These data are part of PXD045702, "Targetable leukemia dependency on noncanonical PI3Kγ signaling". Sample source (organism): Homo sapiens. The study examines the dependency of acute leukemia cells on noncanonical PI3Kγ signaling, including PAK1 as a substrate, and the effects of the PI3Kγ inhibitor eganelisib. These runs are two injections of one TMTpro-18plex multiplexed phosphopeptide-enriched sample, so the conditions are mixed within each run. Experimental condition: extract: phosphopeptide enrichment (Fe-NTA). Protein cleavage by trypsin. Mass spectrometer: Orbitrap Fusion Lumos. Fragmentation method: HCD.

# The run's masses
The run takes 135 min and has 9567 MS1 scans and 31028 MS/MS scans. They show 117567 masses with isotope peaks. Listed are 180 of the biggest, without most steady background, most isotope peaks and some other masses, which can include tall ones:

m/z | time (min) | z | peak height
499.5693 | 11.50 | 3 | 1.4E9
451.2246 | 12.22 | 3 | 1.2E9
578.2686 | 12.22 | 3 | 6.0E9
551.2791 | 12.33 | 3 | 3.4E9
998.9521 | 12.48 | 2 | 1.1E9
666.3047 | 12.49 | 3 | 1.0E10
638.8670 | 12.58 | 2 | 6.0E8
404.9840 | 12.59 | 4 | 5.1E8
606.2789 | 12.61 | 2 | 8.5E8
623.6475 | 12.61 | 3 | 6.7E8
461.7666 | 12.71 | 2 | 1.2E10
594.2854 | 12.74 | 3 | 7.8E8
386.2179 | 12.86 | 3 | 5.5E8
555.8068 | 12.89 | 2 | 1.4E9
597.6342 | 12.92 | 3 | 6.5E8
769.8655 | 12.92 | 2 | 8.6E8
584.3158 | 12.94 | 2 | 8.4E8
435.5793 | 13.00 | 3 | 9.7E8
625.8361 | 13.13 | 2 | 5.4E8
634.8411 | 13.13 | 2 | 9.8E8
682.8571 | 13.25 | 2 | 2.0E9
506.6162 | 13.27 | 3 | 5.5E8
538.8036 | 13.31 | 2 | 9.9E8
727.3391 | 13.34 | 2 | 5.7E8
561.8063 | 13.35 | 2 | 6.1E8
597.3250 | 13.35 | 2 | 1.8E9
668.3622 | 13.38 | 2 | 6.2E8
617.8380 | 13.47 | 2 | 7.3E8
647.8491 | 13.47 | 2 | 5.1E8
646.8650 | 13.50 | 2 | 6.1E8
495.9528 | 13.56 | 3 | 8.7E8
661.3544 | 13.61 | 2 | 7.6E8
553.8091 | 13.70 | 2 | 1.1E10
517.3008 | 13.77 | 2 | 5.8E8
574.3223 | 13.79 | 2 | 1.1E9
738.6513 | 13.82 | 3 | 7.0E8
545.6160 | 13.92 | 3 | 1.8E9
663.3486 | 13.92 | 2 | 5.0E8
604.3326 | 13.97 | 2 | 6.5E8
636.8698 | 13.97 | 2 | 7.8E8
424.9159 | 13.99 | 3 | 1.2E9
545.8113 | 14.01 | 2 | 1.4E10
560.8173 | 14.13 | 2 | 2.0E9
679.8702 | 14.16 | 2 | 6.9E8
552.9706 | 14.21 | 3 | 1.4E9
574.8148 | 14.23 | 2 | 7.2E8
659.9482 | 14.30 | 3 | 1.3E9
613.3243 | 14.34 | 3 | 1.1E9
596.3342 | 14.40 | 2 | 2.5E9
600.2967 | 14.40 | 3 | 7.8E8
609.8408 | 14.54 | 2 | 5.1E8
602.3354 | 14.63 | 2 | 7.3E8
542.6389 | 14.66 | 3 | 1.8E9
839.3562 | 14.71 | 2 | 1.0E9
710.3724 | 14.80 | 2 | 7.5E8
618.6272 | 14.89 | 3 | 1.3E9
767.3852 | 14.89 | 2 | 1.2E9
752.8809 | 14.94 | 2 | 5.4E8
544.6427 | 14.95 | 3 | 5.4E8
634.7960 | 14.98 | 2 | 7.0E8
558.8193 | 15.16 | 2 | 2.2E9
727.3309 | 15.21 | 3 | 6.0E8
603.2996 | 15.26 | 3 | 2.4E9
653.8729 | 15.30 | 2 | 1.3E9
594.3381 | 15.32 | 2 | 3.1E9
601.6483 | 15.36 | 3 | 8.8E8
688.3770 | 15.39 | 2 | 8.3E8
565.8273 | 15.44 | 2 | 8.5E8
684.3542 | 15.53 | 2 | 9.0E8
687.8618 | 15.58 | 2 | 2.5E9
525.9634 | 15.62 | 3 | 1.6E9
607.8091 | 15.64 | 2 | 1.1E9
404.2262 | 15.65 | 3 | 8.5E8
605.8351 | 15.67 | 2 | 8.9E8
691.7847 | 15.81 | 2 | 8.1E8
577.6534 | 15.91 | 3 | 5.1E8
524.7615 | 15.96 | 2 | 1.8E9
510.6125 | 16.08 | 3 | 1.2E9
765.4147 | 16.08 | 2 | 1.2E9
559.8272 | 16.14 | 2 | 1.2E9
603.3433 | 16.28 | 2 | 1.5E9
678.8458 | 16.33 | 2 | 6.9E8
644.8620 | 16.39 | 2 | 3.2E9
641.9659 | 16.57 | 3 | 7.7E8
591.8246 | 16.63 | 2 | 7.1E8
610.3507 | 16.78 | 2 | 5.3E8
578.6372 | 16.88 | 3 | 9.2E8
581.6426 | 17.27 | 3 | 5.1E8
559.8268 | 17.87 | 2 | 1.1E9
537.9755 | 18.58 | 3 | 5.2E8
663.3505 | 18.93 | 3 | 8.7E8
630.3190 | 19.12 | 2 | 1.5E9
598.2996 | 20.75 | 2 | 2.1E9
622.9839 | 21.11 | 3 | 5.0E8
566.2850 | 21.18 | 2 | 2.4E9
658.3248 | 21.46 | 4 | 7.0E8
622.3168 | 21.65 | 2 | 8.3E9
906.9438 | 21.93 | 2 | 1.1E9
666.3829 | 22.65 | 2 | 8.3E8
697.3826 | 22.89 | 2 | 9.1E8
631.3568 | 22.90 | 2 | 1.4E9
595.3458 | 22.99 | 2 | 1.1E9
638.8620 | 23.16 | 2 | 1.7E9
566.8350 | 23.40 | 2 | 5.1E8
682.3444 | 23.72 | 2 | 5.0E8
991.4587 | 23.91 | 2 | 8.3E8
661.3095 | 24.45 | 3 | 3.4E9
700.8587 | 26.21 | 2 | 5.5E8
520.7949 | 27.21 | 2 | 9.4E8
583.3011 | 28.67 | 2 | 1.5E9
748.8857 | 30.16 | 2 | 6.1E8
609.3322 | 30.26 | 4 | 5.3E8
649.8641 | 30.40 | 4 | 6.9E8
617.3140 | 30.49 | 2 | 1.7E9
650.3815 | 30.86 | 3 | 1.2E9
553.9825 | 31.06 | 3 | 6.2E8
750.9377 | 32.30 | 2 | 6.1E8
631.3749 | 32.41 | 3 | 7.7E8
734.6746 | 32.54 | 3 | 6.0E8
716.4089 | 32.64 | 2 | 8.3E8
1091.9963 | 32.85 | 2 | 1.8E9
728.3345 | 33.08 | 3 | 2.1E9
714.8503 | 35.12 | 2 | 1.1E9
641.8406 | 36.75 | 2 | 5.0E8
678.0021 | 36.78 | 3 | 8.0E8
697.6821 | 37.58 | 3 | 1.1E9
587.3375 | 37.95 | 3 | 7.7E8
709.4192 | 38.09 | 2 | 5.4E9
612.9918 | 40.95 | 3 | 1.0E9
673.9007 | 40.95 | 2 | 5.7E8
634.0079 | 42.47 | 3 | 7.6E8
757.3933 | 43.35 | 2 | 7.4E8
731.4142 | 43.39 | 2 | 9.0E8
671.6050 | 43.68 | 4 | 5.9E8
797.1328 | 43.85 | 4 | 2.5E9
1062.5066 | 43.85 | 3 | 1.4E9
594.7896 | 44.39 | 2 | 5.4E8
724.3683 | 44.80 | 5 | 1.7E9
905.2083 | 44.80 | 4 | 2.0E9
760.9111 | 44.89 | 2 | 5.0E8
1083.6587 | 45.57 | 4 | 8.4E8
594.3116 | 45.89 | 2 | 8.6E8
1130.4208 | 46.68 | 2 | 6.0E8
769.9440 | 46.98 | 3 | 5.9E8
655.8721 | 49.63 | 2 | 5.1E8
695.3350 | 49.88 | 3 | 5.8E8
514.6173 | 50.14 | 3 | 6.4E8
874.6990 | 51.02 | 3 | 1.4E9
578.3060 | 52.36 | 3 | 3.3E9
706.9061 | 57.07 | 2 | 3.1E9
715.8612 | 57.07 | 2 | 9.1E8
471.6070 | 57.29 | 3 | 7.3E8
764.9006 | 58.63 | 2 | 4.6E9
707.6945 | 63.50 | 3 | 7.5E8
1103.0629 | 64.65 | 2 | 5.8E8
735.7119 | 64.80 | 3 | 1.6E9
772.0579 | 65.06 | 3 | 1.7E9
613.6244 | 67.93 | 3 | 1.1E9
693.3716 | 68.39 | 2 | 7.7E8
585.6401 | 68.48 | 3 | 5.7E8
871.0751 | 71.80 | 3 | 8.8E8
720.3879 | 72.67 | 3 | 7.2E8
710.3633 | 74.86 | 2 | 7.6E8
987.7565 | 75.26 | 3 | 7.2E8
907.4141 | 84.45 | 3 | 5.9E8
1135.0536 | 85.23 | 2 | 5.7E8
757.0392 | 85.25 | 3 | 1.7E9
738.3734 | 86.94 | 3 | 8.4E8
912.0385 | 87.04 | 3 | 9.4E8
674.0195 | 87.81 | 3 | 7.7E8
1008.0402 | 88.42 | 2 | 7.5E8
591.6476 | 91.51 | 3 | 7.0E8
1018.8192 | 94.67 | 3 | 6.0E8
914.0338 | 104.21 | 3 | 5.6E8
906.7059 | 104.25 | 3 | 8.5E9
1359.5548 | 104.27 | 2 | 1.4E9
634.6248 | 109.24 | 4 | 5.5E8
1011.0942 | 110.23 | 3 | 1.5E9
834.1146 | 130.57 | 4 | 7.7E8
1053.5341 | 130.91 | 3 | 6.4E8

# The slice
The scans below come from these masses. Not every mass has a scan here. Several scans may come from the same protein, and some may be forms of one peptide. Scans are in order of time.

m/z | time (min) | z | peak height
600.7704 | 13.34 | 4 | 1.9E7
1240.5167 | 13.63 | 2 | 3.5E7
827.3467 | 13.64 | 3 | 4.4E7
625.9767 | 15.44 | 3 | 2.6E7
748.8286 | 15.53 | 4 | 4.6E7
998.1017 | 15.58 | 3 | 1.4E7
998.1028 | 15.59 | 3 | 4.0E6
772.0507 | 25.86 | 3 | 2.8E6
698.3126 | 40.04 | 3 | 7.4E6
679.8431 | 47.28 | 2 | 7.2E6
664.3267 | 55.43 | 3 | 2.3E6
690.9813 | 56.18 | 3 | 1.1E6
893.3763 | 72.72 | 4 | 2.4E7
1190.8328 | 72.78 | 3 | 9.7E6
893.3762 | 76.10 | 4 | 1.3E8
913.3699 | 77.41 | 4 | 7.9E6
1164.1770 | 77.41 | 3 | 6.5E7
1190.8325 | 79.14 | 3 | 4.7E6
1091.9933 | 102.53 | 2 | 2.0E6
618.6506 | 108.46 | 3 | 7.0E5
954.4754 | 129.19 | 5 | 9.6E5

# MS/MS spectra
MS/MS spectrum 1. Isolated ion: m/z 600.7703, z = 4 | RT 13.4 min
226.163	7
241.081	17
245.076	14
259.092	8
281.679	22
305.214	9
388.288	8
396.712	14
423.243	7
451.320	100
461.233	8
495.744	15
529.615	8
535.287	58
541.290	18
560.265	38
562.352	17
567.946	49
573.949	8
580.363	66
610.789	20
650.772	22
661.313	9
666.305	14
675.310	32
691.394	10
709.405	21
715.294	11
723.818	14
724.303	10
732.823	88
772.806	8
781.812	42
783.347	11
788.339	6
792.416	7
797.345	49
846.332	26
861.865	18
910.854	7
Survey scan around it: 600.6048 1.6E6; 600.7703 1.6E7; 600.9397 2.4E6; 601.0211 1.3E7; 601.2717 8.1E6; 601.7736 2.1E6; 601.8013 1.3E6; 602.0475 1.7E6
Best candidate: [+304.2071]-RSEDES[+79.9663]ETEDEEEK[+304.2071]
Conf.: secure
Source protein: DNA replication licensing factor MCM3 (MCM3, P25205)
Peak annotations: 226.163 [y1++] | 241.081 [internal EE-H2O] | 245.076 [internal ED] | 259.092 [internal EE] | 281.679 [y2-H2O++] | 305.214 [cleaved tag] | 396.712 [b4++] | 451.320 [y1] | 461.233 [b5++] | 495.744 [b6-H3PO4++] | 560.265 [b7-H3PO4++] | 562.352 [y2-H2O] | 580.363 [y2] | 610.789 [b8-H3PO4++] | 650.772 [b8-H2O++] | 675.310 [b9-H3PO4++] | 691.394 [y3-H2O] | 709.405 [y3] | 715.294 [b9-H2O++] | 724.303 [b9++] | 732.823 [b10-H3PO4++] | 772.806 [b10-H2O++] | 781.812 [b10++] | 792.416 [b4] | 797.345 [b11-H3PO4++] | 846.332 [b11++] | 861.865 [b12-H3PO4++] | 910.854 [b12++]

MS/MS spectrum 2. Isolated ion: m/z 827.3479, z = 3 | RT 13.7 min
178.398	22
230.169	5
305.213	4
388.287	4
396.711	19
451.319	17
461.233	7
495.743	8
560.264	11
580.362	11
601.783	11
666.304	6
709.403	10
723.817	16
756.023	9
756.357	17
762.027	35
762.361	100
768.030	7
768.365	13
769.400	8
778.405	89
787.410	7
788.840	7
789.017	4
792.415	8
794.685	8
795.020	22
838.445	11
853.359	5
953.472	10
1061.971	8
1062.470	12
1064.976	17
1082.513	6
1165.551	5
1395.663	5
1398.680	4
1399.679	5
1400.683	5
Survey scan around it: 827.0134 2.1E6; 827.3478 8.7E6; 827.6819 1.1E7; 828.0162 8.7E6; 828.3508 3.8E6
Relative to scan 1, the neutral mass is about 79.97 Da heavier. The peaks in common include that scan's b4, b4++, b5++, y1, y2 and y3.
Best candidate: [+304.2071]-RSEDES[+79.9663]ET[+79.9663]EDEEEK[+304.2071]
Conf.: secure
Source protein: DNA replication licensing factor MCM3 (MCM3, P25205)
Peak annotations: 305.213 [cleaved tag] | 396.711 [b4++] | 451.319 [y1] | 461.233 [b5++] | 495.743 [b6-H3PO4++] | 560.264 [b7-H3PO4++] | 580.362 [y2] | 709.403 [y3] | 792.415 [b4] | 794.685 [p-H3PO4+++] | 795.020 [p-H3PO4+++ M+1] | 838.445 [y4] | 953.472 [y5] | 1082.513 [y6] | 1165.551 [y7-H3PO4]

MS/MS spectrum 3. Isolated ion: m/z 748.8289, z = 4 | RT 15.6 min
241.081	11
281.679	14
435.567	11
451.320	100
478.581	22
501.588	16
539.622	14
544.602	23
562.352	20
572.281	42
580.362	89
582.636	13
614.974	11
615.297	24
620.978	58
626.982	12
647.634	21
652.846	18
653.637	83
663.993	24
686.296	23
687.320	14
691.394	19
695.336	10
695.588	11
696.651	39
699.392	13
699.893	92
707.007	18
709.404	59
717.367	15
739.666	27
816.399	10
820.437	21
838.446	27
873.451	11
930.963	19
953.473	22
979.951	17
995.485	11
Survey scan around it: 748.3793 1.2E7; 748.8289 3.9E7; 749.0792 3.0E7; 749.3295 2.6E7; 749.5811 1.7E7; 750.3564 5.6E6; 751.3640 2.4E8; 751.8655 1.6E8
Against scan 2, the neutral mass is about 512.26 Da heavier. Shared peaks include that scan's y1, y2, y3, y4 and y5. Moved by the same mass, divided by the ion's charge: that scan's b4++ to 652.846 (b5++ here), b5++ to 717.367 (b6++ here).
Best candidate: [+304.2071]-K[+304.2071]RS[+79.9663]EDES[+79.9663]ET[+79.9663]EDEEEK[+304.2071]
Conf.: probable
Source protein: DNA replication licensing factor MCM3 (MCM3, P25205)
Peak annotations: 281.679 [y2-H2O++] | 435.567 [b5+++] | 451.320 [y1] | 478.581 [b6+++] | 562.352 [y2-H2O] | 580.362 [y2] | 652.846 [b5++] | 691.394 [y3-H2O] | 709.404 [y3] | 717.367 [b6++] | 816.399 [b8-H3PO4++] | 820.437 [y4-H2O] | 838.446 [y4] | 953.473 [y5]

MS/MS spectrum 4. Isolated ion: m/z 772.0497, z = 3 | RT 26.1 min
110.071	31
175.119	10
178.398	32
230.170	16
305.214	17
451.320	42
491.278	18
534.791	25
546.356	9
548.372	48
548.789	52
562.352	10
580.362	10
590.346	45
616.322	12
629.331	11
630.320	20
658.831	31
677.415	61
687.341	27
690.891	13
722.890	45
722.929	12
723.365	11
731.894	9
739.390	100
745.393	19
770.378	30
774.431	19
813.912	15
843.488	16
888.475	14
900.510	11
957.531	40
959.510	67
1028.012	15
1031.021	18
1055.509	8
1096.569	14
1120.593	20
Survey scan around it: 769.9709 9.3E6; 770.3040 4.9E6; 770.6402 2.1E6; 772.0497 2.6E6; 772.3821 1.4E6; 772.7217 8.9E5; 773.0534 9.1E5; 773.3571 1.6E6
Best candidate: [+304.2071]-GEVPGGSAHYGGPS[+79.9663]PEK[+304.2071]
Conf.: secure
Source protein: ATP-dependent DNA helicase Q5 (RECQL5, O94762)
Peak annotations: 110.071 [imm. H] | 305.214 [cleaved tag] | 451.320 [y1] | 491.278 [b2] | 548.789 [b9++] | 562.352 [a3] | 580.362 [y2] | 590.346 [b3] | 629.331 [y9-H3PO4++] | 630.320 [b10++] | 658.831 [b11++] | 677.415 [y3] | 687.341 [b12++] | 739.390 [p-H3PO4+++] | 770.378 [b14-H3PO4++] | 813.912 [y14-H3PO4++] | 843.488 [y5-H3PO4] | 888.475 [b7] | 900.510 [y6-H3PO4] | 957.531 [y7-H3PO4] | 959.510 [b8] | 1055.509 [y7] | 1096.569 [b9] | 1120.593 [y8-H3PO4]

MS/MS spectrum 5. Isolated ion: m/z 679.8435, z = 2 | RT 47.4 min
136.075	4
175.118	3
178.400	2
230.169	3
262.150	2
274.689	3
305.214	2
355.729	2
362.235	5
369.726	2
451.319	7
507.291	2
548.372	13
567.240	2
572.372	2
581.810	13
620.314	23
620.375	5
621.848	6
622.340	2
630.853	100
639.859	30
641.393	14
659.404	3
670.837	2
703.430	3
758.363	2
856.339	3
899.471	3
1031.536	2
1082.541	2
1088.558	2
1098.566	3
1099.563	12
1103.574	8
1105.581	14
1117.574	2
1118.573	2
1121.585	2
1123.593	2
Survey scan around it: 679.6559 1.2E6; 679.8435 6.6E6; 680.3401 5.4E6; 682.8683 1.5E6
Best candidate: [+304.2071]-GPLS[+79.9663]PFNSR
Conf.: secure
Source protein: Pleckstrin homology domain-containing family G member 3 (PLEKHG3, A1L390)
Peak annotations: 175.118 [y1] | 262.150 [y2] | 305.214 [cleaved tag] | 362.235 [b1] | 572.372 [b3] | 620.314 [y5] | 630.853 [p-H3PO4++] | 641.393 [b4-H3PO4] | 670.837 [p-H2O++] | 899.471 [y8-H3PO4]

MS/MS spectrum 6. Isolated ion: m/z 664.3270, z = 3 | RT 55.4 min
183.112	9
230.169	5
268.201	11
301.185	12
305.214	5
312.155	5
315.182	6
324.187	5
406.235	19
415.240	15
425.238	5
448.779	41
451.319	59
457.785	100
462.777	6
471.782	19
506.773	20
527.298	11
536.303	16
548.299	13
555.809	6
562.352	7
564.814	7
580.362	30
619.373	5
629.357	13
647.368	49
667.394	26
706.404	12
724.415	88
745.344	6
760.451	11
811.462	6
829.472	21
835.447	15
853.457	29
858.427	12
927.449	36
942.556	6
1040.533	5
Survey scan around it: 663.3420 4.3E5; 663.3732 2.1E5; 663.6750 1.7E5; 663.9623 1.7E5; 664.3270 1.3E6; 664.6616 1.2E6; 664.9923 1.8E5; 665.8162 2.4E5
Best candidate: [+304.2071]-SSS[+79.9663]VLS[+79.9663]LEGSEK[+304.2071]
Conf.: uncertain
Close rivals: [+304.2071]-SS[+79.9663]SVLS[+79.9663]LEGSEK[+304.2071] (outside chance); [+304.2071]-S[+79.9663]SSVLS[+79.9663]LEGSEK[+304.2071] (outside chance)
Source protein: Pleckstrin homology domain-containing family G member 3 (PLEKHG3, A1L390)
Peak annotations (best match): 305.214 [cleaved tag] | 451.319 [y1] | 548.299 [b3-H3PO4] | 562.352 [y2-H2O] | 580.362 [y2] | 647.368 [b4-H3PO4] | 667.394 [y3] | 706.404 [y4-H2O] | 724.415 [y4] | 745.344 [b4] | 760.451 [b5-H3PO4] | 835.447 [y5-H2O] | 853.457 [y5] | 858.427 [b5] | 927.449 [b6-H3PO4] | 1040.533 [b7-H3PO4]

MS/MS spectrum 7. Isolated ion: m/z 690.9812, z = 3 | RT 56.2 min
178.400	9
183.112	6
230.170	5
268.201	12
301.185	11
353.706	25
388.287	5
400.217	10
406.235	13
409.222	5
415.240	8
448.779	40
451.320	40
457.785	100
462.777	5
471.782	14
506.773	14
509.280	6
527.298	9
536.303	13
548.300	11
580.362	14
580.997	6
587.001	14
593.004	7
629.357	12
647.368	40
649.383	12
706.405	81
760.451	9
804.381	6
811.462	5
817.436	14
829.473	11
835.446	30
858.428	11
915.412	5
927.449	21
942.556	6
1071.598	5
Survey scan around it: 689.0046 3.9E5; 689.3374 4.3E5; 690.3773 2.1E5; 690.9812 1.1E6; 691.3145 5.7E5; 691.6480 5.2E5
Best candidate: [+304.2071]-SSS[+79.9663]VLS[+79.9663]LEGS[+79.9663]EK[+304.2071]
Conf.: uncertain
Close rivals: [+304.2071]-SS[+79.9663]SVLS[+79.9663]LEGS[+79.9663]EK[+304.2071] (outside chance); [+304.2071]-S[+79.9663]SSVLS[+79.9663]LEGS[+79.9663]EK[+304.2071] (outside chance)
Source protein: Pleckstrin homology domain-containing family G member 3 (PLEKHG3, A1L390)
Peak annotations (best match): 353.706 [y4-H3PO4++] | 451.320 [y1] | 548.300 [b3-H3PO4] | 580.362 [y2] | 647.368 [b4-H3PO4] | 649.383 [y3-H3PO4] | 706.405 [y4-H3PO4] | 760.451 [b5-H3PO4] | 804.381 [y4] | 835.446 [y5-H3PO4] | 858.428 [b5] | 915.412 [y5-H2O] | 927.449 [b6-H3PO4]

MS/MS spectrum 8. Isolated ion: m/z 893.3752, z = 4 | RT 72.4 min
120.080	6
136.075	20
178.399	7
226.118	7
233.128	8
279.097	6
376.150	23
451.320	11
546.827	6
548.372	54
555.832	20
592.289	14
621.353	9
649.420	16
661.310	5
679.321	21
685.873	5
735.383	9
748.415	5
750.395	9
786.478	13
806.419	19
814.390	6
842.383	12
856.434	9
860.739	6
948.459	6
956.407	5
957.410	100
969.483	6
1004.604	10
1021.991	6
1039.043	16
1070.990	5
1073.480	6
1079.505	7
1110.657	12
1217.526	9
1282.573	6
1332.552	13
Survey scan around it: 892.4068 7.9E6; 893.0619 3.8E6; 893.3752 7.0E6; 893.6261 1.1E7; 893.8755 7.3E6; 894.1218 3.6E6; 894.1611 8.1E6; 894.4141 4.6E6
Best candidate: [+304.2071]-DGDSYDPYDFS[+79.9663]DT[+79.9663]EEEMPQVHTPK[+304.2071]
Conf.: secure
Source protein: DNA replication licensing factor MCM3 (MCM3, P25205)
Peak annotations: 120.080 [imm. F] | 136.075 [imm. Y] | 226.118 [internal PQ] | 279.097 [internal YD] | 376.150 [internal YDP] | 451.320 [y1] | 546.827 [y7-H2O++] | 548.372 [y2] | 555.832 [y7++] | 592.289 [b3] | 621.353 [y8++] | 649.420 [y3] | 661.310 [b4-H2O] | 679.321 [b4] | 685.873 [y9++] | 750.395 [y10++] | 786.478 [y4] | 814.390 [a5] | 842.383 [b5] | 856.434 [y12-H3PO4++] | 957.410 [b6] | 1070.990 [y15-H3PO4++] | 1110.657 [y7] | 1217.526 [b8] | 1332.552 [b9]

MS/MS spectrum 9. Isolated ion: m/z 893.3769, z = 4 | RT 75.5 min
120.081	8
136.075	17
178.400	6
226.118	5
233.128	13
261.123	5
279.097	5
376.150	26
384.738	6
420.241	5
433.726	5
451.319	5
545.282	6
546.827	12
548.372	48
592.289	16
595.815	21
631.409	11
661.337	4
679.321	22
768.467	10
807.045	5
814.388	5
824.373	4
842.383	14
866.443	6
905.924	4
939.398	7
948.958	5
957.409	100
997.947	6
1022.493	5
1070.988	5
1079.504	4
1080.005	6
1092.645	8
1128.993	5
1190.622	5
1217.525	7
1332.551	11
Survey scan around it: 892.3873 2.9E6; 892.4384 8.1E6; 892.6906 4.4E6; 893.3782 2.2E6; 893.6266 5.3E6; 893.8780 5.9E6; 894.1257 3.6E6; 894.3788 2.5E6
The same precursor as scan 8, but 3 min later. A modification may sit on another residue here, which would move the fragments between the two sites. Shared peaks include that scan's b3, b4, b5, b6, b8, b9, y1 and y2.
Best candidate: [+304.2071]-DGDSYDPYDFS[+79.9663]DTEEEMPQVHT[+79.9663]PK[+304.2071]
Conf.: favoured
Close rivals: [+304.2071]-DGDSYDPYDFSDT[+79.9663]EEEMPQVHT[+79.9663]PK[+304.2071] (outside chance)
Source protein: DNA replication licensing factor MCM3 (MCM3, P25205)
Peak annotations (best match): 120.081 [imm. F] | 136.075 [imm. Y] | 226.118 [internal PQ] | 233.128 [internal PY-CO] | 261.123 [internal PY] | 279.097 [internal YD] | 376.150 [internal YDP] | 384.738 [y4-H3PO4++] | 420.241 [b1] | 433.726 [y4++] | 451.319 [y1] | 546.827 [y7-H3PO4++] | 548.372 [y2] | 592.289 [b3] | 595.815 [y7++] | 631.409 [y3-H3PO4] | 661.337 [y8++] | 679.321 [b4] | 768.467 [y4-H3PO4] | 814.388 [a5] | 824.373 [b5-H2O] | 842.383 [b5] | 866.443 [y4] | 939.398 [b6-H2O] | 957.409 [b6] | 1070.988 [y15-H3PO4++] | 1092.645 [y7-H3PO4] | 1190.622 [y7] | 1217.525 [b8] | 1332.551 [b9]

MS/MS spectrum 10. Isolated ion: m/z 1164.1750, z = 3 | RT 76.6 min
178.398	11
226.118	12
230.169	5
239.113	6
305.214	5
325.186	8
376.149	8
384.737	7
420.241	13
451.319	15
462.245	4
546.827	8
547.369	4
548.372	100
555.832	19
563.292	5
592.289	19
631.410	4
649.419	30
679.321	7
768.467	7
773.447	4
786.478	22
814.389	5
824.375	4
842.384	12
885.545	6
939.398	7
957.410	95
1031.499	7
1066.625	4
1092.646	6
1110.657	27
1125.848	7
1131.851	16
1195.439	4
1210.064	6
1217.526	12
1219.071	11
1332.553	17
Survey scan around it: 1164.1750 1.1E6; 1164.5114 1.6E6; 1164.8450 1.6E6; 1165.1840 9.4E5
Relative to scan 8, the neutral mass is about 79.97 Da lighter. Shared peaks include that scan's b8, b9, y1, y2, y3, y4, y7 and y7++.
Best candidate: [+304.2071]-DGDSYDPYDFS[+79.9663]DTEEEMPQVHTPK[+304.2071]
Conf.: favoured
Close rivals: [+304.2071]-DGDSYDPYDFSDT[+79.9663]EEEMPQVHTPK[+304.2071] (outside chance)
Source protein: DNA replication licensing factor MCM3 (MCM3, P25205)
Peak annotations (best match): 226.118 [internal PQ] | 239.113 [internal HT] | 305.214 [cleaved tag] | 325.186 [internal PQV] | 376.149 [internal YDP] | 384.737 [y4-H2O++] | 420.241 [b1] | 451.319 [y1] | 462.245 [internal PQVH] | 546.827 [y7-H2O++] | 548.372 [y2] | 555.832 [y7++] | 563.292 [internal PQVHT] | 592.289 [b3] | 631.410 [y3-H2O] | 649.419 [y3] | 679.321 [b4] | 768.467 [y4-H2O] | 786.478 [y4] | 814.389 [a5] | 824.375 [b5-H2O] | 842.384 [b5] | 885.545 [y5] | 939.398 [b6-H2O] | 957.410 [b6] | 1092.646 [y7-H2O] | 1110.657 [y7] | 1217.526 [b8] | 1332.553 [b9]

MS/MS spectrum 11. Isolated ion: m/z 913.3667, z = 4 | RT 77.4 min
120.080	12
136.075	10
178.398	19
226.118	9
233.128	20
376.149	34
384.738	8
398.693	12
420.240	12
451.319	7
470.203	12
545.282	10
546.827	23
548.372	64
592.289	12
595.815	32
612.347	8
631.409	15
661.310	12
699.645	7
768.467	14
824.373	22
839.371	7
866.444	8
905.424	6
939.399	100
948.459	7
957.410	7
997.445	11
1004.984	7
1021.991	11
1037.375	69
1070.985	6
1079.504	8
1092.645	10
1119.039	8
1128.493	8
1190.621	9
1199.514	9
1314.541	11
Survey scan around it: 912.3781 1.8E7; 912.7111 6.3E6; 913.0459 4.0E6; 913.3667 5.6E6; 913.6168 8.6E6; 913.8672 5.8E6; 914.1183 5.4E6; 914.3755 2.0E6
Compared with scan 8, the neutral mass is about 79.97 Da heavier. Shared peaks include scan 8's b3, y1 and y2. Moved by the same mass, divided by the ion's charge: that scan's b6 to 1037.375, y4 to 866.444, y7 to 1190.621, y7++ to 595.815.
Best candidate: [+304.2071]-DGDS[+79.9663]YDPYDFS[+79.9663]DTEEEMPQVHT[+79.9663]PK[+304.2071]
Conf.: probable
Close rivals: [+304.2071]-DGDS[+79.9663]YDPYDFSDT[+79.9663]EEEMPQVHT[+79.9663]PK[+304.2071] (outside chance)
Source protein: DNA replication licensing factor MCM3 (MCM3, P25205)
Peak annotations (best match): 120.080 [imm. F] | 136.075 [imm. Y] | 226.118 [internal PQ] | 376.149 [internal YDP] | 384.738 [y4-H3PO4++] | 420.240 [b1] | 451.319 [y1] | 546.827 [y7-H3PO4++] | 548.372 [y2] | 592.289 [b3] | 595.815 [y7++] | 612.347 [y8-H3PO4++] | 631.409 [y3-H3PO4] | 661.310 [b4-H3PO4] | 768.467 [y4-H3PO4] | 824.373 [b5-H3PO4] | 866.444 [y4] | 905.424 [y12++] | 939.399 [b6-H3PO4] | 997.445 [y14-H3PO4++] | 1037.375 [b6] | 1070.985 [y15-H3PO4++] | 1092.645 [y7-H3PO4] | 1128.493 [y16-H3PO4++] | 1190.621 [y7] | 1199.514 [b8-H3PO4] | 1314.541 [b9-H3PO4]

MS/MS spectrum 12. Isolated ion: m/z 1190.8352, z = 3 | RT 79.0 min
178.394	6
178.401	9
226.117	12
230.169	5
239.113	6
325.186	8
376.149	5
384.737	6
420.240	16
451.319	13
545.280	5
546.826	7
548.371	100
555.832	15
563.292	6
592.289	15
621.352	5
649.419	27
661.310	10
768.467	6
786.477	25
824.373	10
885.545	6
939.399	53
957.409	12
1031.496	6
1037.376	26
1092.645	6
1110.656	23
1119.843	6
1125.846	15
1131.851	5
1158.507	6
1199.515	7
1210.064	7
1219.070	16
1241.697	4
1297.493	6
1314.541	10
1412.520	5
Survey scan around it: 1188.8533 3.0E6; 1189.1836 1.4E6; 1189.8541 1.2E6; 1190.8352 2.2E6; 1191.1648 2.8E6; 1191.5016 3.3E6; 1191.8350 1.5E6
Same neutral mass as scan 8, in a different charge state, but 7 min later. A modification may sit on another residue here, which would move the fragments between the two sites. The peaks in common include scan 8's b3, y1, y2, y3, y4, y7, y7++ and y8++.
Best candidate: [+304.2071]-DGDS[+79.9663]YDPYDFS[+79.9663]DTEEEMPQVHTPK[+304.2071]
Conf.: favoured
Close rivals: [+304.2071]-DGDS[+79.9663]YDPYDFSDT[+79.9663]EEEMPQVHTPK[+304.2071] (outside chance)
Source protein: DNA replication licensing factor MCM3 (MCM3, P25205)
Peak annotations (best match): 226.117 [internal PQ] | 239.113 [internal HT] | 325.186 [internal PQV] | 376.149 [internal YDP] | 384.737 [y4-H2O++] | 420.240 [b1] | 451.319 [y1] | 546.826 [y7-H2O++] | 548.371 [y2] | 555.832 [y7++] | 563.292 [internal PQVHT] | 592.289 [b3] | 621.352 [y8++] | 649.419 [y3] | 661.310 [b4-H3PO4] | 768.467 [y4-H2O] | 786.477 [y4] | 824.373 [b5-H3PO4] | 885.545 [y5] | 939.399 [b6-H3PO4] | 1037.376 [b6] | 1092.645 [y7-H2O] | 1110.656 [y7] | 1199.515 [b8-H3PO4] | 1241.697 [y8] | 1297.493 [b8] | 1314.541 [b9-H3PO4] | 1412.520 [b9]

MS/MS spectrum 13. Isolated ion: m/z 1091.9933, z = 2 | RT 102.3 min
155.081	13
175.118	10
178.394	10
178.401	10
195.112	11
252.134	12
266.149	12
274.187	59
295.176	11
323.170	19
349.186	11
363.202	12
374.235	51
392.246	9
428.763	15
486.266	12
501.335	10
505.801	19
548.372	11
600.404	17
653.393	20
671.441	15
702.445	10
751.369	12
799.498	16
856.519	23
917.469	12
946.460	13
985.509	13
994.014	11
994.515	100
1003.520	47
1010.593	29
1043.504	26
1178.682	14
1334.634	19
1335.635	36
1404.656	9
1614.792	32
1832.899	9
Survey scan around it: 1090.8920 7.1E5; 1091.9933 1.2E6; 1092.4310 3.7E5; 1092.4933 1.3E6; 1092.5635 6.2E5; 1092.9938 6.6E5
Best candidate: [+304.2071]-S[+79.9663]PLS[+79.9663]PTETFSWPDVR
Conf.: probable
Source protein: Pleckstrin homology domain-containing family G member 3 (PLEKHG3, A1L390)
Peak annotations: 175.118 [y1] | 274.187 [y2] | 486.266 [y4] | 751.369 [b4-H3PO4] | 1334.634 [y11]

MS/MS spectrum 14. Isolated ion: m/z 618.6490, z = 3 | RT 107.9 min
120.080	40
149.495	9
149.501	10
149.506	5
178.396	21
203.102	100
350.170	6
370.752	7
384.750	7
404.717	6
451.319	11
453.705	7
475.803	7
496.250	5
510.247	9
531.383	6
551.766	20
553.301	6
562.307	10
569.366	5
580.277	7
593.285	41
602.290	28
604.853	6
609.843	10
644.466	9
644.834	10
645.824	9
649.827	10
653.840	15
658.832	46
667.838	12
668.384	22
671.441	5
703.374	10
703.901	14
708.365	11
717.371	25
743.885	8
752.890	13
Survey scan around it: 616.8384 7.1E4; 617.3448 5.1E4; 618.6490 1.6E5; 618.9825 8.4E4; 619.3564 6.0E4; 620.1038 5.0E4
Best candidate: [+304.2071]-RYS[+79.9663]DLTTLVAFPS
Conf.: secure
Source protein: DNA replication licensing factor MCM3 (MCM3, P25205)
Peak annotations: 120.080 [imm. F] | 203.102 [y2] | 350.170 [y3] | 404.717 [b4-H3PO4++] | 453.705 [b4++] | 510.247 [b5++] | 551.766 [b6-H2O++] | 562.307 [b7-H3PO4++] | 602.290 [b7-H2O++] | 658.832 [b8-H2O++] | 667.838 [b8++] | 668.384 [b9-H3PO4++] | 703.901 [b10-H3PO4++] | 708.365 [b9-H2O++] | 717.371 [b9++] | 743.885 [b10-H2O++] | 752.890 [b10++]

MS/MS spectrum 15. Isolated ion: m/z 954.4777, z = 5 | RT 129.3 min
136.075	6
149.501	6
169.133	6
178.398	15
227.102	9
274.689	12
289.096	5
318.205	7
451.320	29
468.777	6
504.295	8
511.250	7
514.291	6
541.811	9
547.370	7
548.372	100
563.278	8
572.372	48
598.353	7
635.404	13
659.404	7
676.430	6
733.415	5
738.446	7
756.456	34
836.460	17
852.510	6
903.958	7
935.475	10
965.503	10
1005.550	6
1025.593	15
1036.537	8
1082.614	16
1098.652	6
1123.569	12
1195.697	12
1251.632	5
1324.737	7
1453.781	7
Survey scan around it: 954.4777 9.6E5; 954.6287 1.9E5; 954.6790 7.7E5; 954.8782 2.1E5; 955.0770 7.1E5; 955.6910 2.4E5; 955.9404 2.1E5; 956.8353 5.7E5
Best candidate: [+304.2071]-GPLPSPTAGLEESSGQGPSS[+79.9663]PVALLGQVQDFQQSAEC[+57.0215]QPK[+304.2071] picked at isotope +1
Conf.: favoured
Close rivals: [+304.2071]-GPLPSPTAGLEESSGQGPS[+79.9663]SPVALLGQVQDFQQSAEC[+57.0215]QPK[+304.2071] picked at isotope +1 (outside chance)
Source protein: Pleckstrin homology domain-containing family G member 3 (PLEKHG3, A1L390), if the peptide is right
Peak annotations (best match): 274.689 [y2++] | 289.096 [internal C[+57.0215]Q] | 451.320 [y1] | 511.250 [internal PSPTAG] | 548.372 [y2] | 572.372 [b3] | 659.404 [y3-NH3] | 676.430 [y3] | 738.446 [b5-H2O] | 756.456 [b5] | 836.460 [y4] | 965.503 [y5] | 1025.593 [b8] | 1036.537 [y6] | 1082.614 [b9] | 1123.569 [y7] | 1195.697 [b10] | 1251.632 [y8] | 1324.737 [b11] | 1453.781 [b12]

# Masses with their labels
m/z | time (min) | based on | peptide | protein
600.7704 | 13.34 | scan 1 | [+304.2071]-RSEDES[+79.9663]ETEDEEEK[+304.2071] | MCM3
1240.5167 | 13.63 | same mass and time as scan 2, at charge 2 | [+304.2071]-RSEDES[+79.9663]ET[+79.9663]EDEEEK[+304.2071] | MCM3
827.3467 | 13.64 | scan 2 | [+304.2071]-RSEDES[+79.9663]ET[+79.9663]EDEEEK[+304.2071] | MCM3
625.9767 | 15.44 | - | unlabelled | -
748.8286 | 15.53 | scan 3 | [+304.2071]-K[+304.2071]RS[+79.9663]EDES[+79.9663]ET[+79.9663]EDEEEK[+304.2071] | MCM3
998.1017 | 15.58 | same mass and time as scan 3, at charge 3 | [+304.2071]-K[+304.2071]RS[+79.9663]EDES[+79.9663]ET[+79.9663]EDEEEK[+304.2071] | MCM3
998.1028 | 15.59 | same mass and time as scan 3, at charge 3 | [+304.2071]-K[+304.2071]RS[+79.9663]EDES[+79.9663]ET[+79.9663]EDEEEK[+304.2071] | MCM3
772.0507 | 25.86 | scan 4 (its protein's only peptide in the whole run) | [+304.2071]-GEVPGGSAHYGGPS[+79.9663]PEK[+304.2071] | RECQL5 (rests on one peptide)
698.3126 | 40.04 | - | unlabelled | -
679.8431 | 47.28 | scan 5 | [+304.2071]-GPLS[+79.9663]PFNSR | PLEKHG3
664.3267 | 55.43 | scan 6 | [+304.2071]-SSS[+79.9663]VLS[+79.9663]LEGSEK[+304.2071] (site uncertain) | PLEKHG3
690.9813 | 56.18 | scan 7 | [+304.2071]-SSS[+79.9663]VLS[+79.9663]LEGS[+79.9663]EK[+304.2071] (site uncertain) | PLEKHG3
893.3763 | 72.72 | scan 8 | [+304.2071]-DGDSYDPYDFS[+79.9663]DT[+79.9663]EEEMPQVHTPK[+304.2071] | MCM3
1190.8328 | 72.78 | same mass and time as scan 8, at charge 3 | [+304.2071]-DGDSYDPYDFS[+79.9663]DT[+79.9663]EEEMPQVHTPK[+304.2071] | MCM3
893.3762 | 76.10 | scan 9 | [+304.2071]-DGDSYDPYDFS[+79.9663]DTEEEMPQVHT[+79.9663]PK[+304.2071] (site uncertain) | MCM3
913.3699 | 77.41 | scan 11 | [+304.2071]-DGDS[+79.9663]YDPYDFS[+79.9663]DTEEEMPQVHT[+79.9663]PK[+304.2071] (site uncertain) | MCM3
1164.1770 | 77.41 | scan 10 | [+304.2071]-DGDSYDPYDFS[+79.9663]DTEEEMPQVHTPK[+304.2071] (site uncertain) | MCM3
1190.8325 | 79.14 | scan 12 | [+304.2071]-DGDS[+79.9663]YDPYDFS[+79.9663]DTEEEMPQVHTPK[+304.2071] (site uncertain) | MCM3
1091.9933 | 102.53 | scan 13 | [+304.2071]-S[+79.9663]PLS[+79.9663]PTETFSWPDVR | PLEKHG3
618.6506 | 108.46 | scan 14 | [+304.2071]-RYS[+79.9663]DLTTLVAFPS | MCM3
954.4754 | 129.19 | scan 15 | [+304.2071]-GPLPSPTAGLEESSGQGPSS[+79.9663]PVALLGQVQDFQQSAEC[+57.0215]QPK[+304.2071] picked at isotope +1 (uncertain) | PLEKHG3, if the peptide is right

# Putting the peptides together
- Scans 1, 2, 3, 8, 9, 10, 11, 12 and 14: 4 peptides of DNA replication licensing factor MCM3 (MCM3, P25205). These scans cover residues 158-170, 666-680 and 701-724 of its 808 residues.
- Scans 5, 6, 7 and 13: 3 peptides of Pleckstrin homology domain-containing family G member 3 (PLEKHG3, A1L390). These scans cover residues 73-81, 638-649 and 1037-1051 of its 1219 residues. Scan 15 may belong here too.